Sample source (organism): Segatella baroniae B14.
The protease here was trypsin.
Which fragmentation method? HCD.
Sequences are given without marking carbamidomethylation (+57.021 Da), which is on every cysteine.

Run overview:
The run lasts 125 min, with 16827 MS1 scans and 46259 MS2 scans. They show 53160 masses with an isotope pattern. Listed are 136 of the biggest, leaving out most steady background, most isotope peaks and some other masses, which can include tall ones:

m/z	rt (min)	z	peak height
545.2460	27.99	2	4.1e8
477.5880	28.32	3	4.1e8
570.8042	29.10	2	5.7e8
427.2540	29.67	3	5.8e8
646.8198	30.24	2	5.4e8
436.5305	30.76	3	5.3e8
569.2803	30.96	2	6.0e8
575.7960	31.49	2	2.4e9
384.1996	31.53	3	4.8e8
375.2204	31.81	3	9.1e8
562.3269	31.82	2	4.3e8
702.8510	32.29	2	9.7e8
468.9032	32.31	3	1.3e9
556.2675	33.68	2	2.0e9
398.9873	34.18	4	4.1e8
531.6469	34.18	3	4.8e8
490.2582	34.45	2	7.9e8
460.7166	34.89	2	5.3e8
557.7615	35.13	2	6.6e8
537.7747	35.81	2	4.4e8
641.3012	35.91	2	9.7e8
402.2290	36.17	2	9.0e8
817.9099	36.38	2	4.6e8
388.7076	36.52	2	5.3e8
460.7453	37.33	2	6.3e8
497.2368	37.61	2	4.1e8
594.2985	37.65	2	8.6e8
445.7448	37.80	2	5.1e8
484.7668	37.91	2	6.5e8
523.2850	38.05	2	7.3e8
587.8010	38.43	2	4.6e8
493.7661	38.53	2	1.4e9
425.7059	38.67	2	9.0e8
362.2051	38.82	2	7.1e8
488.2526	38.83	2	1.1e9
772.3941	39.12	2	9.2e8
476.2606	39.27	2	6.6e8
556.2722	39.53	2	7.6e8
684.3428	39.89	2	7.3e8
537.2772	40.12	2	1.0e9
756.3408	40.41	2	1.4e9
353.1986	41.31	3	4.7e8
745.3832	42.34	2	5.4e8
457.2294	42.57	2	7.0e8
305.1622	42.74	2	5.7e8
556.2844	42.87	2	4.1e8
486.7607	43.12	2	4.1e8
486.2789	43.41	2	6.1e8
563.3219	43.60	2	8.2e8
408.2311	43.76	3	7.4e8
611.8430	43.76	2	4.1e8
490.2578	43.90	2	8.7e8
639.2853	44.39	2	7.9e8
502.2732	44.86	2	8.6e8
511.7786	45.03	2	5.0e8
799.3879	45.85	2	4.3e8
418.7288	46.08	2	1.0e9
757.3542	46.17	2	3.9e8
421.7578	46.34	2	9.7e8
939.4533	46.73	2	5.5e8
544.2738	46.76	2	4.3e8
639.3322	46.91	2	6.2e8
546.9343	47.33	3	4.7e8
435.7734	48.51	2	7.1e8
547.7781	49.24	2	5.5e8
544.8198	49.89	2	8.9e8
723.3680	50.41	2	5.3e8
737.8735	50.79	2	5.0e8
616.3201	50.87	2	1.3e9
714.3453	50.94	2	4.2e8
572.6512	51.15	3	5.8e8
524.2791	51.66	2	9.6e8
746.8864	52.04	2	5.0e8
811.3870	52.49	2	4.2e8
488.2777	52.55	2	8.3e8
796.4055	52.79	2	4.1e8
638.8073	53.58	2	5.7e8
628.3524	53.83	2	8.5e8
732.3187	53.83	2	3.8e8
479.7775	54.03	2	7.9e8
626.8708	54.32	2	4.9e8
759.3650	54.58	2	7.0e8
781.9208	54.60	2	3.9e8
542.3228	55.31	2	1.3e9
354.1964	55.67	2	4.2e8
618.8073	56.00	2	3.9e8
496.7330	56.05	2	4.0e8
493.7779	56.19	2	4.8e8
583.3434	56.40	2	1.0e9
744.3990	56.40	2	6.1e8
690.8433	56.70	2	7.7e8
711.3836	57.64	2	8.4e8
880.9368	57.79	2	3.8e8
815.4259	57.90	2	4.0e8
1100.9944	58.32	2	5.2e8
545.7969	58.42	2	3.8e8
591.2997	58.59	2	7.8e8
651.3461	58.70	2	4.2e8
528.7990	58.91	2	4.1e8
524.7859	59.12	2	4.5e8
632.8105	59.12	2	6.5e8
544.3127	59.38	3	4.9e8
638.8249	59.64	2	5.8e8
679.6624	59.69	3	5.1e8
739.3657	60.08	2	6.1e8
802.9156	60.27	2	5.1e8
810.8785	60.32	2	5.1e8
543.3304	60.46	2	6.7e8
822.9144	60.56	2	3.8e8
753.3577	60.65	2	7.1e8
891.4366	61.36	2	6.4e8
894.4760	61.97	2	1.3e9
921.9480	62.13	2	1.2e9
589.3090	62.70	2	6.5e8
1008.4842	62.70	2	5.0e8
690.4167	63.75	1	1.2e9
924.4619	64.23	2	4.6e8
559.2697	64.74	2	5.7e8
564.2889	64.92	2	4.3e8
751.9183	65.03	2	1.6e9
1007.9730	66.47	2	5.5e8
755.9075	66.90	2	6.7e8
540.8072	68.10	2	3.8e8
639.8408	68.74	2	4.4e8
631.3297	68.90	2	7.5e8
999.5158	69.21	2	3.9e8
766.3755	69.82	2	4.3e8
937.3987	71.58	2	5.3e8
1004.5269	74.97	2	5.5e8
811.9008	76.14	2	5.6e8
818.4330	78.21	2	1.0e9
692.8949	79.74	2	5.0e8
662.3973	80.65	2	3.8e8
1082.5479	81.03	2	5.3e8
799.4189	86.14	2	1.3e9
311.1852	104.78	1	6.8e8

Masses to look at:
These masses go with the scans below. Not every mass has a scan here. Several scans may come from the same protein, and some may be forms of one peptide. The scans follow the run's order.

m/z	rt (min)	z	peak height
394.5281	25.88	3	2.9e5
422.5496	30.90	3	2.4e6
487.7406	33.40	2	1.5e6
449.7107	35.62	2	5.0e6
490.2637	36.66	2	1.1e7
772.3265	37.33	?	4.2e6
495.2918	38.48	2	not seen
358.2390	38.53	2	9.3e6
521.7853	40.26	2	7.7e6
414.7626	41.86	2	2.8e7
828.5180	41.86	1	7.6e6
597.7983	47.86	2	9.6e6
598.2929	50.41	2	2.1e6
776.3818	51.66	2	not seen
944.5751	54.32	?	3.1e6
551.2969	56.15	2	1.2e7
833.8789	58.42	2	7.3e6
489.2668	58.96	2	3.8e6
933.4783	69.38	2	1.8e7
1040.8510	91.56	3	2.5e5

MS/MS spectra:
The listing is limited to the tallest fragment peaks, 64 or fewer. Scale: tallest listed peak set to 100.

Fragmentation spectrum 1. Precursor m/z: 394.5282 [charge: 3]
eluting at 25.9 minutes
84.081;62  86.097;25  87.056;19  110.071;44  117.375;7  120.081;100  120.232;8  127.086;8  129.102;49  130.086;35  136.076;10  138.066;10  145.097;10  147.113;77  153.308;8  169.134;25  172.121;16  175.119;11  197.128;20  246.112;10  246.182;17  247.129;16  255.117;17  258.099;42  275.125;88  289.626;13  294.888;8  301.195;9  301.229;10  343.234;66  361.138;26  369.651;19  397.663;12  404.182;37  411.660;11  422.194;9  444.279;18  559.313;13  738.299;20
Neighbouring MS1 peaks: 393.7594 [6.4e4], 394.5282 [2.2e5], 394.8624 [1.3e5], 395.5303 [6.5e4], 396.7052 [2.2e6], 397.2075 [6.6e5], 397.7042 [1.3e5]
Explained peaks:
147.113	y_1 +K
246.182	y_2 +V
343.234	y_3 +P
172.121	y_3++
444.279	y_4 +T
559.313	y_5 +D
275.125	b_2 +HH
138.066	b_2++
422.194	b_3 +F
255.117	b_4++ +S
738.299	b_6 +ND
369.651	b_6++
129.102	y_1-H2O
130.086	y_1-NH3
404.182	b_3-H2O
246.112	b_4-H2O++
361.138	b_6-NH3++
411.660	b_7-NH3++
247.129	a_2
169.134	internal PV-CO
197.128	internal PV
84.081	immonium K-NH3
87.056	immonium N
110.071	immonium H
120.081	immonium F
Peptide: HHFSNDTPVK
Match probability: 99%

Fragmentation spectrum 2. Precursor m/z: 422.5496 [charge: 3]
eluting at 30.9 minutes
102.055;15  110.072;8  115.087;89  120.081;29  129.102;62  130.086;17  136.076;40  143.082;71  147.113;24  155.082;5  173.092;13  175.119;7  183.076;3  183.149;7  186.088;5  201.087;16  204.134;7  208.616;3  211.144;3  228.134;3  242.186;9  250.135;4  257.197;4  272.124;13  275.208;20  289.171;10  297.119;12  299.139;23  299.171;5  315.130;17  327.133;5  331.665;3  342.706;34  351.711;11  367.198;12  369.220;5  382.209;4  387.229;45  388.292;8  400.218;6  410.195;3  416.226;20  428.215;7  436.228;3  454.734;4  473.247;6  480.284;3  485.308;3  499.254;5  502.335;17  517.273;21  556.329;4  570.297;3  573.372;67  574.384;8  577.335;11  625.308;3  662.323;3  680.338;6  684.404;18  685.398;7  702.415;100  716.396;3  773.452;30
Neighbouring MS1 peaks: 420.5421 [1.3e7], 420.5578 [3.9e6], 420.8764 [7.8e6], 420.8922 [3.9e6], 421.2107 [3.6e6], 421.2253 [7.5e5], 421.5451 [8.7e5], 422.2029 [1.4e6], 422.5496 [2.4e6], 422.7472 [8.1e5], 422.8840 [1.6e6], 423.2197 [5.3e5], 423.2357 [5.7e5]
Explained peaks:
147.113	y_1 +K
204.134	y_2 +G
367.198	y_3 +Y
480.284	y_4 +I
577.335	y_5 +P
289.171	y_5++
129.102	y_1-H2O
130.086	y_1-NH3
625.308	b_5-CH4SO
102.055	immonium E
110.072	immonium H
120.081	immonium F
136.076	immonium Y
Peptide: FKEM[+15.9949]HPIYGK
Match probability: 99%

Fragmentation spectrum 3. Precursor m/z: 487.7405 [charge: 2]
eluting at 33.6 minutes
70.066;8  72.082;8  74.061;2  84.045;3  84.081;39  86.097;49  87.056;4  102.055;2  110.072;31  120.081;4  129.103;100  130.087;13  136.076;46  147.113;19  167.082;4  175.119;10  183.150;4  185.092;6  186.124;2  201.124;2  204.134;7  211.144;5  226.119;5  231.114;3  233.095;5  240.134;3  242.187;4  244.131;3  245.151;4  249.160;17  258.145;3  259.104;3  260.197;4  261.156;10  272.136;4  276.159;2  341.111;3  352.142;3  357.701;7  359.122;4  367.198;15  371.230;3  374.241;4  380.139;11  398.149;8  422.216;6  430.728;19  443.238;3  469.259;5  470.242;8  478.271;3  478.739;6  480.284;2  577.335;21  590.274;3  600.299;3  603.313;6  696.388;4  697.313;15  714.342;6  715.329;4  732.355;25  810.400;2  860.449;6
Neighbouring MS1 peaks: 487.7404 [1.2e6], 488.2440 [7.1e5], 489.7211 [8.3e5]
Against scan 2, the neutral mass is about 291.16 Da lighter. Shared peaks include scan 2's y_1, y_2, y_3, y_4 and y_5.
Explained peaks:
147.113	y_1 +K
204.134	y_2 +G
367.198	y_3 +Y
480.284	y_4 +I
577.335	y_5 +P
357.701	y_6++ +H
398.149	b_3 +EMH
129.103	y_1-H2O
130.087	y_1-NH3
186.124	y_2-H2O
380.139	b_3-H2O
590.274	b_5-H2O
102.055	a_1
233.095	a_2
478.739	precursor-H2O++
70.066	immonium P
84.045	immonium E-H2O
84.081	immonium K-NH3
86.097	immonium L/I
110.072	immonium H
136.076	immonium Y
Peptide: EMHPIYGK
Match probability: 99%

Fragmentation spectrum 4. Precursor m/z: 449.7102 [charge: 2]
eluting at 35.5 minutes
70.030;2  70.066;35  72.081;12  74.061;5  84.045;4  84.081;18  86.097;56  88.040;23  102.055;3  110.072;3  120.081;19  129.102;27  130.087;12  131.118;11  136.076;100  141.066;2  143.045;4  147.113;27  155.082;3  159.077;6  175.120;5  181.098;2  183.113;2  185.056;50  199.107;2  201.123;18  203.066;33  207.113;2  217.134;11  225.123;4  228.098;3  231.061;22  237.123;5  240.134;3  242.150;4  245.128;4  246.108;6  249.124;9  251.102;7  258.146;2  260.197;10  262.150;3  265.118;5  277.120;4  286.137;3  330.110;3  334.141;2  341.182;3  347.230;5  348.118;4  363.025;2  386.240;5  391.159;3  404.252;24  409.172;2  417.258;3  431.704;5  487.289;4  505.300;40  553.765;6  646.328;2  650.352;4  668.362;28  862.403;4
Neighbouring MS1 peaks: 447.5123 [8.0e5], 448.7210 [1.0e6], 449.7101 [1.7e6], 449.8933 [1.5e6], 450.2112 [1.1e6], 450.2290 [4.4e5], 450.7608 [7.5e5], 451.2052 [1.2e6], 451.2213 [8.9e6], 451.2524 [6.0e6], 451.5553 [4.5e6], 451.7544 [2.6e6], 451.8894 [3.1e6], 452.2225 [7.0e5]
Explained peaks:
147.113	y_1 +K
260.197	y_2 +L
347.230	y_3 +S
404.252	y_4 +G
505.300	y_5 +T
668.362	y_6 +Y
231.061	b_2 +DD
129.102	y_1-H2O
130.087	y_1-NH3
386.240	y_4-H2O
487.289	y_5-H2O
650.352	y_6-H2O
88.040	a_1
203.066	a_2
141.066	internal TG-H2O
159.077	internal TG
183.113	internal SL-H2O
201.123	internal SL
228.098	internal TGS-H2O
237.123	internal YT-CO
240.134	internal GSL-H2O
246.108	internal TGS
258.146	internal GSL
265.118	internal YT
409.172	internal YTGS
74.061	immonium T
84.081	immonium K-NH3
86.097	immonium L/I
136.076	immonium Y
Peptide: DDYTGSLK
Match probability: 99%

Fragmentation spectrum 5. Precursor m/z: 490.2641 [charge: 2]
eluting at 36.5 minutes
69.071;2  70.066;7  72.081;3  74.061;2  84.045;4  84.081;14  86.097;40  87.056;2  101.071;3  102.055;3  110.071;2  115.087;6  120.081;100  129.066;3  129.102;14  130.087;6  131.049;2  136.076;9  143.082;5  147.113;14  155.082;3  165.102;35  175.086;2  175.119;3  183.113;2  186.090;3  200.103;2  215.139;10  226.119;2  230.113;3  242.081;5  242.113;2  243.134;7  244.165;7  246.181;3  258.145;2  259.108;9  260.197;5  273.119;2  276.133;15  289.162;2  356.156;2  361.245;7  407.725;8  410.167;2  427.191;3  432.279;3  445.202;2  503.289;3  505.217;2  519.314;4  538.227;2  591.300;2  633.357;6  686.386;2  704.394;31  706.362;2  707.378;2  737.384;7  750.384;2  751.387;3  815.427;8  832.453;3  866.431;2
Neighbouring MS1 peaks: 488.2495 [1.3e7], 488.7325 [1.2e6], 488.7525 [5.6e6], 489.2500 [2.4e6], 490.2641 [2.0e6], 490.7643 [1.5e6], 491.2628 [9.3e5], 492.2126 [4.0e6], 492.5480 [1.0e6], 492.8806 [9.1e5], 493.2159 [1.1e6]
Explained peaks:
147.113	y_1 +K
260.197	y_2 +L
361.245	y_3 +T
432.279	y_4 +A
519.314	y_5 +S
633.357	y_6 +N
704.394	y_7 +A
832.453	y_8 +Q
276.133	b_2 +FQ
129.102	y_1-H2O
130.087	y_1-NH3
686.386	y_7-H2O
815.427	y_8-NH3
407.725	y_8-H2O++
259.108	b_2-NH3
200.103	internal QA
215.139	internal TL
273.119	internal ANS
74.061	immonium T
84.045	immonium Q-NH3
84.081	immonium K-NH3
86.097	immonium L/I
87.056	immonium N
101.071	immonium Q
120.081	immonium F
Peptide: FQANSATLK
Match probability: 99%

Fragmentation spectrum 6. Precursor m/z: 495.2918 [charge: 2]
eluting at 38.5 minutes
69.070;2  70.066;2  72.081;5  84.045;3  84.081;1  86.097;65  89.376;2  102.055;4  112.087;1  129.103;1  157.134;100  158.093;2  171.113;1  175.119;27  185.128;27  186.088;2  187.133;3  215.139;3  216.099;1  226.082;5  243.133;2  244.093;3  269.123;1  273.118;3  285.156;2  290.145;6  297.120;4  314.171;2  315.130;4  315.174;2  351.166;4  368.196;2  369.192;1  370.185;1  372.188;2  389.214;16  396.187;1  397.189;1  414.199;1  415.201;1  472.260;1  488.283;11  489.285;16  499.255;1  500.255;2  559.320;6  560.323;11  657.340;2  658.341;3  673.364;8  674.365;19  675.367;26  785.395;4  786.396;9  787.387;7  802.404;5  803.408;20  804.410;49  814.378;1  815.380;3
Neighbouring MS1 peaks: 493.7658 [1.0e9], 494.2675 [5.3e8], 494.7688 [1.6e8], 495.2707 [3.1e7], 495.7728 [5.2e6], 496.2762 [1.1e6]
Explained peaks: nothing assigned
Peptide: unassigned
Seems to contain ions of: AIENAVVDR, charge 2, m/z 493.77; its peaks: y_1 175.119, b_2 185.128, y_2 290.145, b_3 314.171, y_3 389.214, y_4 488.283, y_5 559.320, y_6 673.364, y_7 802.404

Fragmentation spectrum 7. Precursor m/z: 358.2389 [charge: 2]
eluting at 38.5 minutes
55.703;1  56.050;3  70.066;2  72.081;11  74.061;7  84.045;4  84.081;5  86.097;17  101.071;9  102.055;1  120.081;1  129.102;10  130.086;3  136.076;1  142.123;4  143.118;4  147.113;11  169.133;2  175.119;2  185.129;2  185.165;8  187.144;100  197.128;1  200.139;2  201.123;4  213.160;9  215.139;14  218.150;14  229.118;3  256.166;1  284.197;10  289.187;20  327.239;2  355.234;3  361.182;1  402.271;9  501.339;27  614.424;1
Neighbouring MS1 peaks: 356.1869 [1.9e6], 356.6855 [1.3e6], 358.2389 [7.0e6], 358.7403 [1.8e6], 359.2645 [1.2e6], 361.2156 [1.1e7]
Explained peaks:
147.113	y_1 +K
218.150	y_2 +A
289.187	y_3 +A
402.271	y_4 +I
501.339	y_5 +V
614.424	y_6 +I
215.139	b_2 +TI
129.102	y_1-H2O
130.086	y_1-NH3
200.139	y_2-H2O
201.123	y_2-NH3
197.128	b_2-H2O
74.061	a_1
187.144	a_2
185.129	internal IA
185.165	internal IV-CO
213.160	internal IV
256.166	internal IAA
284.197	internal VIA
355.234	internal VIAA
72.081	immonium V
84.081	immonium K-NH3
86.097	immonium L/I
Peptide: TIVIAAK
Match probability: 99%

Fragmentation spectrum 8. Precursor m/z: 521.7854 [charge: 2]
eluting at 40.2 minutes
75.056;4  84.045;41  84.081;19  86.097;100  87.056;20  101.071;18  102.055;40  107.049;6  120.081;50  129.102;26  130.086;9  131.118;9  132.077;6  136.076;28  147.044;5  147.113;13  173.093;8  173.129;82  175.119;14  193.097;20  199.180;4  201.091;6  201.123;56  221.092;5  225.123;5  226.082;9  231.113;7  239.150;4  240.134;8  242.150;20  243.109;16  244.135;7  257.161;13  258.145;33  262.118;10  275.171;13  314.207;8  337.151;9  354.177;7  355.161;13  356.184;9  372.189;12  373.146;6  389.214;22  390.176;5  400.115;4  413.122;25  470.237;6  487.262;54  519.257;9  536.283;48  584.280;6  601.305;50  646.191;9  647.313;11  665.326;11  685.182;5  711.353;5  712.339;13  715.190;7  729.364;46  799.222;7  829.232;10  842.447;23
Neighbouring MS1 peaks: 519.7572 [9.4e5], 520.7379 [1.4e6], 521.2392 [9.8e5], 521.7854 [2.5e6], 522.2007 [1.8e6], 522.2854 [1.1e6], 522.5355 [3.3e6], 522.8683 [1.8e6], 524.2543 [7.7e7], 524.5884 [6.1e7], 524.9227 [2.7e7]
Explained peaks:
175.119	y_1 +R
487.262	y_4 +PTN
244.135	y_4++
601.305	y_5 +N
729.364	y_6 +Q
842.447	y_7 +I
201.123	b_2 +SL
314.207	b_3 +I
470.237	y_4-NH3
584.280	y_5-NH3
711.353	y_6-H2O
712.339	y_6-NH3
356.184	y_6-H2O++
173.129	a_2
242.150	internal IQ
243.109	internal QN
84.045	immonium Q-NH3
86.097	immonium L/I
87.056	immonium N
101.071	immonium Q
Peptide: SLIQNPTNR
Match probability: 99%

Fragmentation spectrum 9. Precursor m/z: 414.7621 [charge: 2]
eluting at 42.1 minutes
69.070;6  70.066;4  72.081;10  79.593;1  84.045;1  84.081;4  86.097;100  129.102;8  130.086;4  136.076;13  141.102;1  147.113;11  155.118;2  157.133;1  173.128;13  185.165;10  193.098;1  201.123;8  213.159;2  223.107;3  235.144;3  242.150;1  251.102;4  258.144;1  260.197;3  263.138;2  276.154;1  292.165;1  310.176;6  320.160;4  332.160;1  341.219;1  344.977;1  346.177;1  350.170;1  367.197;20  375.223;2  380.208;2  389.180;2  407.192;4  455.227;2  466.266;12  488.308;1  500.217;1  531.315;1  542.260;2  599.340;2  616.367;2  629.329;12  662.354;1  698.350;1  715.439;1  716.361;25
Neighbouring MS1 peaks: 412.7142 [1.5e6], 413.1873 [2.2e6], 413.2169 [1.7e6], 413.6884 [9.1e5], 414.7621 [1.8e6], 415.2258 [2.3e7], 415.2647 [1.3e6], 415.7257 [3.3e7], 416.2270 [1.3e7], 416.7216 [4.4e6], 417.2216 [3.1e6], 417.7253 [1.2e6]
Explained peaks:
147.113	y_1 +K
276.154	y_2 +E
375.223	y_3 +V
488.308	y_4 +I
616.367	y_5 +Q
715.439	y_6 +V
213.159	b_2 +LV
341.219	b_3 +Q
129.102	y_1-H2O
130.086	y_1-NH3
258.144	y_2-H2O
599.340	y_5-NH3
185.165	a_2
242.150	internal QI
72.081	immonium V
84.045	immonium E-H2O
84.081	immonium K-NH3
86.097	immonium L/I
Peptide: LVQIVEK
Match probability: 99%

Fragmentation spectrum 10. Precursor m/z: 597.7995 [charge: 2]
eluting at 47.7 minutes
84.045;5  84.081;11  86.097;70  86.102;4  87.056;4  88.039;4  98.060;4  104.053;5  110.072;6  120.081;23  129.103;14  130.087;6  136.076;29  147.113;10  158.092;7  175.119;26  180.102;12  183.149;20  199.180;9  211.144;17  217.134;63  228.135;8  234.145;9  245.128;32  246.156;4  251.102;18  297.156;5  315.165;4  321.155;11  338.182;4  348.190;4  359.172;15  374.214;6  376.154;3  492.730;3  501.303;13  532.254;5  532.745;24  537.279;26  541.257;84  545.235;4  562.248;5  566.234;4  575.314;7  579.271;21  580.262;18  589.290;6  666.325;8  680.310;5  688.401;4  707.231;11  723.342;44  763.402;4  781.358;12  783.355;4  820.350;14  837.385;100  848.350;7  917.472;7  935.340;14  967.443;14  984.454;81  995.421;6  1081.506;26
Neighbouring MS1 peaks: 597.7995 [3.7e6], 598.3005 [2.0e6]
Explained peaks:
175.119	y_1 +R
246.156	y_2 +A
374.214	y_3 +Q
537.279	y_4 +Y
666.325	y_5 +E
723.342	y_6 +G
837.385	y_7 +N
984.454	y_8 +F
492.730	y_8++
1081.506	y_9 +P
541.257	y_9++
211.144	b_2 +IP
158.092	y_1-NH3
532.254	y_9-H2O++
532.745	y_9-NH3++
183.149	a_2
589.290	precursor-NH3++
217.134	internal PF-CO
245.128	internal PF
359.172	internal PFN
545.235	internal PFNGE
84.045	immonium E-H2O
86.097	immonium L/I
87.056	immonium N
120.081	immonium F
136.076	immonium Y
Peptide: IPFNGEYQAR
Match probability: 99%

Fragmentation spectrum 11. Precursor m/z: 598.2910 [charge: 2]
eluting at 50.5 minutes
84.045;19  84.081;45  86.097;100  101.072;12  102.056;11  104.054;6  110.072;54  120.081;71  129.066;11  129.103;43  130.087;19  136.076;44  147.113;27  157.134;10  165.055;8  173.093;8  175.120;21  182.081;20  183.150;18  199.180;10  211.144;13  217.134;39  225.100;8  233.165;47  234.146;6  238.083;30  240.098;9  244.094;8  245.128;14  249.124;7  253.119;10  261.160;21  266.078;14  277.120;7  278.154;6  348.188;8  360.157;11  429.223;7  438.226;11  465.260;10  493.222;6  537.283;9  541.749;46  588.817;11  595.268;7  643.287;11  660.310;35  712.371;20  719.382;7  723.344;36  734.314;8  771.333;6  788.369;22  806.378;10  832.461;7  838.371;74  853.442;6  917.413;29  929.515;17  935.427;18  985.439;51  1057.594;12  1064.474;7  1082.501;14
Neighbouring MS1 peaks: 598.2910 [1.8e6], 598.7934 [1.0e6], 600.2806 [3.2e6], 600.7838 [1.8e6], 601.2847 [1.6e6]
Relative to scan 10, this peptide measures about 0.98 Da heavier. Shared peaks include scan 10's b_2, y_1, y_4 and y_6. Shifted by that mass, divided by the ion's charge: that scan's y_7 to 838.371, y_8 to 985.439, y_8++ to 493.222, y_9 to 1082.501, y_9++ to 541.749.
Explained peaks:
175.120	y_1 +R
537.283	y_4 +YQA
723.344	y_6 +GE
838.371	y_7 +N[+0.9840]
985.439	y_8 +F
493.222	y_8++
1082.501	y_9 +P
541.749	y_9++
211.144	b_2 +IP
1064.474	y_9-H2O
183.150	a_2
360.157	internal PFN[+0.9840]
84.045	immonium E-H2O
86.097	immonium L/I
101.072	immonium Q
102.056	immonium E
120.081	immonium F
136.076	immonium Y
Peptide: IPFN[+0.9840]GEYQAR
Match probability: 99%

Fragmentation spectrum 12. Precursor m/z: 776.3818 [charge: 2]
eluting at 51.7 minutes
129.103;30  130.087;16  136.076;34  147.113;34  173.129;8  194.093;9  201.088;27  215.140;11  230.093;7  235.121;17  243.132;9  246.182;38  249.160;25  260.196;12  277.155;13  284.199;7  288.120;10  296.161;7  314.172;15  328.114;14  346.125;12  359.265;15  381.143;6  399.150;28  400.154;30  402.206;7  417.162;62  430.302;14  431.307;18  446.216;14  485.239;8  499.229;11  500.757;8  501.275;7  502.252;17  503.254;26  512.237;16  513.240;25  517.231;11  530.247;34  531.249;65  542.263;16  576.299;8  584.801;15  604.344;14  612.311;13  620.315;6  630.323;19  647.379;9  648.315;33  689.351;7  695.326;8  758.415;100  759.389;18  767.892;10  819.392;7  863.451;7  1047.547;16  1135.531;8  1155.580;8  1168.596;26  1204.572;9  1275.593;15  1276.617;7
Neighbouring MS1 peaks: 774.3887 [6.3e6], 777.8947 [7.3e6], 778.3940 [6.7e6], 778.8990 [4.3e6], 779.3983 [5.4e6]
Explained peaks:
147.113	y_1 +K
260.196	y_2 +I
1204.572	y_10
1275.593	y_11 +A
277.155	b_2 +LY
129.103	y_1-H2O
130.087	y_1-NH3
249.160	a_2
136.076	immonium Y
Peptide: LYADNNNCDVIIK
Match probability: 90%

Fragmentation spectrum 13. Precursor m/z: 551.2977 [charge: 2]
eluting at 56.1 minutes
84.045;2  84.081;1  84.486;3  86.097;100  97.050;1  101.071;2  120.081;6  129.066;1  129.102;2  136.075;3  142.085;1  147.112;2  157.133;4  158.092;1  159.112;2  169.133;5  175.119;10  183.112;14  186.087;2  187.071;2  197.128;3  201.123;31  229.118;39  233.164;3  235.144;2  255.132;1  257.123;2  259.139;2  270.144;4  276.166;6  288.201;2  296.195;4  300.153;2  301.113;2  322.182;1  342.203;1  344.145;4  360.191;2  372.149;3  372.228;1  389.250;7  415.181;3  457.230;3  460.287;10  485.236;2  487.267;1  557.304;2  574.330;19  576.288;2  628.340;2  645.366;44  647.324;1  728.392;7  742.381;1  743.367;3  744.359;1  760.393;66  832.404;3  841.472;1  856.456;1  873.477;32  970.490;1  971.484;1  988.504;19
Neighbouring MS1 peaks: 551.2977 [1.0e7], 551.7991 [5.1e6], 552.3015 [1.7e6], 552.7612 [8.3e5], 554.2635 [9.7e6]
Explained peaks:
175.119	y_1 +R
276.166	y_2 +T
389.250	y_3 +L
460.287	y_4 +A
574.330	y_5 +N
645.366	y_6 +A
760.393	y_7 +D
873.477	y_8 +I
988.504	y_9 +D
229.118	b_2 +LD
342.203	b_3 +I
457.230	b_4 +D
158.092	y_1-NH3
259.139	y_2-NH3
557.304	y_5-NH3
628.340	y_6-NH3
742.381	y_7-H2O
743.367	y_7-NH3
856.456	y_8-NH3
970.490	y_9-H2O
971.484	y_9-NH3
201.123	a_2
186.087	internal AN
187.071	internal DA
257.123	internal ANA
300.153	internal IDA
301.113	internal DAN
344.145	internal DID
372.149	internal DANA
415.181	internal DIDA
86.097	immonium L/I
Peptide: LDIDANALTR
Match probability: 99%

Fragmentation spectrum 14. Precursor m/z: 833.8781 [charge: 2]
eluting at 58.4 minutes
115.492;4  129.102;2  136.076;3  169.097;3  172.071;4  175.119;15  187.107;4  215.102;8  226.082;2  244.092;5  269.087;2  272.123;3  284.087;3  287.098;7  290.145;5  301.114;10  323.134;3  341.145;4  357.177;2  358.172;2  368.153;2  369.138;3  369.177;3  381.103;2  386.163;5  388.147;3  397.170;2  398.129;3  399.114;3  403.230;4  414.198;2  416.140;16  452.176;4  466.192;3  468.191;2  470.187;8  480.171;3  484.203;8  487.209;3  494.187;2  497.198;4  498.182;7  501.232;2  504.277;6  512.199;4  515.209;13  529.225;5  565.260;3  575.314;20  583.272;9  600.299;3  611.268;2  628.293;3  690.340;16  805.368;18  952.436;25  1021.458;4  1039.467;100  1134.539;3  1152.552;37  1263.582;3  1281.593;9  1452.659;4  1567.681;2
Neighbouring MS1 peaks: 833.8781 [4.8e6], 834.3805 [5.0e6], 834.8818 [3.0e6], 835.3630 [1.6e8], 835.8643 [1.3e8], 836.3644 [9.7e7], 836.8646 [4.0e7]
Explained peaks:
175.119	y_1 +R
290.145	y_2 +D
403.230	y_3 +I
504.277	y_4 +T
575.314	y_5 +A
690.340	y_6 +D
805.368	y_7 +D
952.436	y_8 +F
1039.467	y_9 +S
1152.552	y_10 +I
1281.593	y_11 +E
1452.659	y_13 +GN
1567.681	y_14 +D
215.102	b_2 +VD
272.123	b_3 +G
386.163	b_4 +N
515.209	b_5 +E
628.293	b_6 +I
1021.458	y_9-H2O
1134.539	y_10-H2O
1263.582	y_11-H2O
368.153	b_4-H2O
369.138	b_4-NH3
497.198	b_5-H2O
498.182	b_5-NH3
611.268	b_6-NH3
187.107	a_2
358.172	a_4
600.299	a_6
172.071	internal GN
226.082	internal NE-H2O
244.092	internal NE
287.098	internal DGN
301.114	internal GNE
357.177	internal NEI
414.198	internal GNEI
416.140	internal DGNE
Peptide: VDGNEISFDDATIDR
Match probability: 99%

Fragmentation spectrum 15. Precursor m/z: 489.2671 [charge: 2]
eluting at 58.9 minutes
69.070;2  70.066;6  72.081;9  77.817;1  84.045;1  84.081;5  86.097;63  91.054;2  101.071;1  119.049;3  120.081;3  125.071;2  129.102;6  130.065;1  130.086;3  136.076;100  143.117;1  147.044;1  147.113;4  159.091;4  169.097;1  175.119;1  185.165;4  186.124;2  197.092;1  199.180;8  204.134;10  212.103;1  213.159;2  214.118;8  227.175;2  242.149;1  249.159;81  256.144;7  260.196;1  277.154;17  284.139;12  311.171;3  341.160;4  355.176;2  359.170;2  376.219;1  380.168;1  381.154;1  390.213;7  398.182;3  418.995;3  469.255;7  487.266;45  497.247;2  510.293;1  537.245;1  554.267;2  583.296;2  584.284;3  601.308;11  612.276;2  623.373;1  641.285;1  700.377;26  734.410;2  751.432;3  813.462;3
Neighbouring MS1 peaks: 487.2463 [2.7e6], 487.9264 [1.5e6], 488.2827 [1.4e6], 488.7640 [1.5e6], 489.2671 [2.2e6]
Explained peaks:
147.113	y_1 +K
204.134	y_2 +G
390.213	y_3 +W
487.266	y_4 +P
601.308	y_5 +N
700.377	y_6 +V
813.462	y_7 +I
277.154	b_2 +YI
376.219	b_3 +V
129.102	y_1-H2O
130.086	y_1-NH3
186.124	y_2-H2O
469.255	y_4-H2O
584.284	y_5-NH3
249.159	a_2
185.165	internal IV-CO
212.103	internal NP
213.159	internal IV
214.118	internal VN
256.144	internal PW-CO
284.139	internal PW
311.171	internal VNP
341.160	internal PWG
398.182	internal NPW
497.247	internal VNPW
70.066	immonium P
72.081	immonium V
84.081	immonium K-NH3
86.097	immonium L/I
136.076	immonium Y
159.091	immonium W
Peptide: YIVNPWGK with an M+1 precursor
Match probability: 99%

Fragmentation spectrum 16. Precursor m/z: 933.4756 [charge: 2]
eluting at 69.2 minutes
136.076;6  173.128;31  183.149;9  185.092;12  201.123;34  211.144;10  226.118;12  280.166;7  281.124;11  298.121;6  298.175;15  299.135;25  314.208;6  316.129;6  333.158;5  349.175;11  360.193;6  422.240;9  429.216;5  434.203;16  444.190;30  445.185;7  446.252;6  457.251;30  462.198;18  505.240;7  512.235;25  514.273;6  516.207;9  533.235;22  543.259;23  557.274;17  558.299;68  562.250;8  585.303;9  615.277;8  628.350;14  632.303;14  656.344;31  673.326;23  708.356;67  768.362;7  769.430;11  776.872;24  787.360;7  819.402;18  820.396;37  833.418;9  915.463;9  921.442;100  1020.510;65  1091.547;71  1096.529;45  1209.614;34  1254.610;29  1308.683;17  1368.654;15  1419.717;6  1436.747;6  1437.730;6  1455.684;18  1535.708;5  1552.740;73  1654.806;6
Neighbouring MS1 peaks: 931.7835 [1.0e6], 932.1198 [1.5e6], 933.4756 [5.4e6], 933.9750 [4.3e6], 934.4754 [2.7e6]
Explained peaks:
457.251	y_4
558.299	y_5 +T
673.326	y_6 +D
820.396	y_7 +F
921.442	y_8 +T
1020.510	y_9 +V
1091.547	y_10 +A
1254.610	y_11 +Y
1368.654	y_12 +N
1455.684	y_13 +S
1552.740	y_14 +P
776.872	y_14++
833.418	y_15++ +L
201.123	b_2 +SL
314.208	b_3 +L
1535.708	y_14-NH3
768.362	y_14-NH3++
173.128	a_2
185.092	internal PS
226.118	internal PQ
281.124	internal PSN-H2O
299.135	internal PSN
462.198	internal PSNY
533.235	internal PSNYA
632.303	internal PSNYAV
136.076	immonium Y
Peptide: SLLPSNYAVTFDTPQGR
Match probability: 99%
Likely also present: LPSMQVLYPQPVYSDK, charge 2, m/z 932.98; its peaks: b_2 211.144, b_3 298.175, b_4 429.216, y_4 512.235, b_5 557.274, b_6 656.344, y_6 708.356, b_7 769.430, y_9 1096.529, y_10 1209.614, y_11 1308.683, y_12 1436.747, y_14 1654.806

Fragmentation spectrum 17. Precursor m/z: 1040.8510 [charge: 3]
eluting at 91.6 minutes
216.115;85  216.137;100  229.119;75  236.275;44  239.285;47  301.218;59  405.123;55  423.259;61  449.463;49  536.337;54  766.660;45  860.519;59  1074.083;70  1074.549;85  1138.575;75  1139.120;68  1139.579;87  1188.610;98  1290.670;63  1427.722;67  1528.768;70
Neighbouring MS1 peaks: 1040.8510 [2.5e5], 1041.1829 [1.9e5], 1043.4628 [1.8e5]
Explained peaks:
423.259	y_3 +YLK
536.337	y_4 +I
860.519	y_7 +PNI
1290.670	y_11
1427.722	y_12 +H
1528.768	y_13 +T
1138.575	y_20++
229.119	b_2 +DL
405.123	internal SSDD
Peptide: DLSSDDLVEGIAYTITHDSNNPNIIYLK
Match probability: 90%

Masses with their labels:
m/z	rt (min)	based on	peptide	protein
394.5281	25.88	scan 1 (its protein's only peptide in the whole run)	HHFSNDTPVK	Uncharacterized protein (D8DY95) (rests on one peptide)
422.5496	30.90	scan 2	FKEM[+15.9949]HPIYGK	rpsQ
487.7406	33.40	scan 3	EMHPIYGK	rpsQ
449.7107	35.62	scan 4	DDYTGSLK	Uncharacterized protein (D8DZX6)
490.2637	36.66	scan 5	FQANSATLK	Uncharacterized protein (D8DZX6)
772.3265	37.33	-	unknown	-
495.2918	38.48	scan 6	unknown	-
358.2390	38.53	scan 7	TIVIAAK	rpsQ
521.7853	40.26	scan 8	SLIQNPTNR	Uncharacterized protein (D8DZX6)
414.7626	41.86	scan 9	LVQIVEK	rpsQ
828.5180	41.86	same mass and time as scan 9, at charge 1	LVQIVEK	rpsQ
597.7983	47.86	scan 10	IPFNGEYQAR	Uncharacterized protein (D8DZX6)
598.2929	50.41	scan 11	IPFN[+0.9840]GEYQAR	Uncharacterized protein (D8DZX6)
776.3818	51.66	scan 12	LYADNNNCDVIIK	Uncharacterized protein (D8DZX6)
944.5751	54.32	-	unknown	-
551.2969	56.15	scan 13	LDIDANALTR	Uncharacterized protein (D8DZX6)
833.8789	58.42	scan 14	VDGNEISFDDATIDR	Uncharacterized protein (D8DZX6)
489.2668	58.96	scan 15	YIVNPWGK with an M+1 precursor	Uncharacterized protein (D8DZX6)
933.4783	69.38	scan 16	SLLPSNYAVTFDTPQGR	Uncharacterized protein (D8DZX6)
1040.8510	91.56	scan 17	DLSSDDLVEGIAYTITHDSNNPNIIYLK	Uncharacterized protein (D8DZX6)

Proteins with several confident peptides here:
- Scans 2, 3, 7 and 9: 4 peptides of Small ribosomal subunit protein uS17 (rpsQ, D8E052, Segatella baroniae). These scans cover residues 25-41 and 80-86 of its 88 residues.
- Scans 4, 5, 8, 10, 11, 12, 13, 14, 15, 16 and 17: 10 peptides of Uncharacterized protein (PBR_0183, D8DZX6, Segatella baroniae). These scans cover residues 19-82, 129-138, 308-316, 426-433, 517-529, 533-547 and 560-567 of its 606 residues.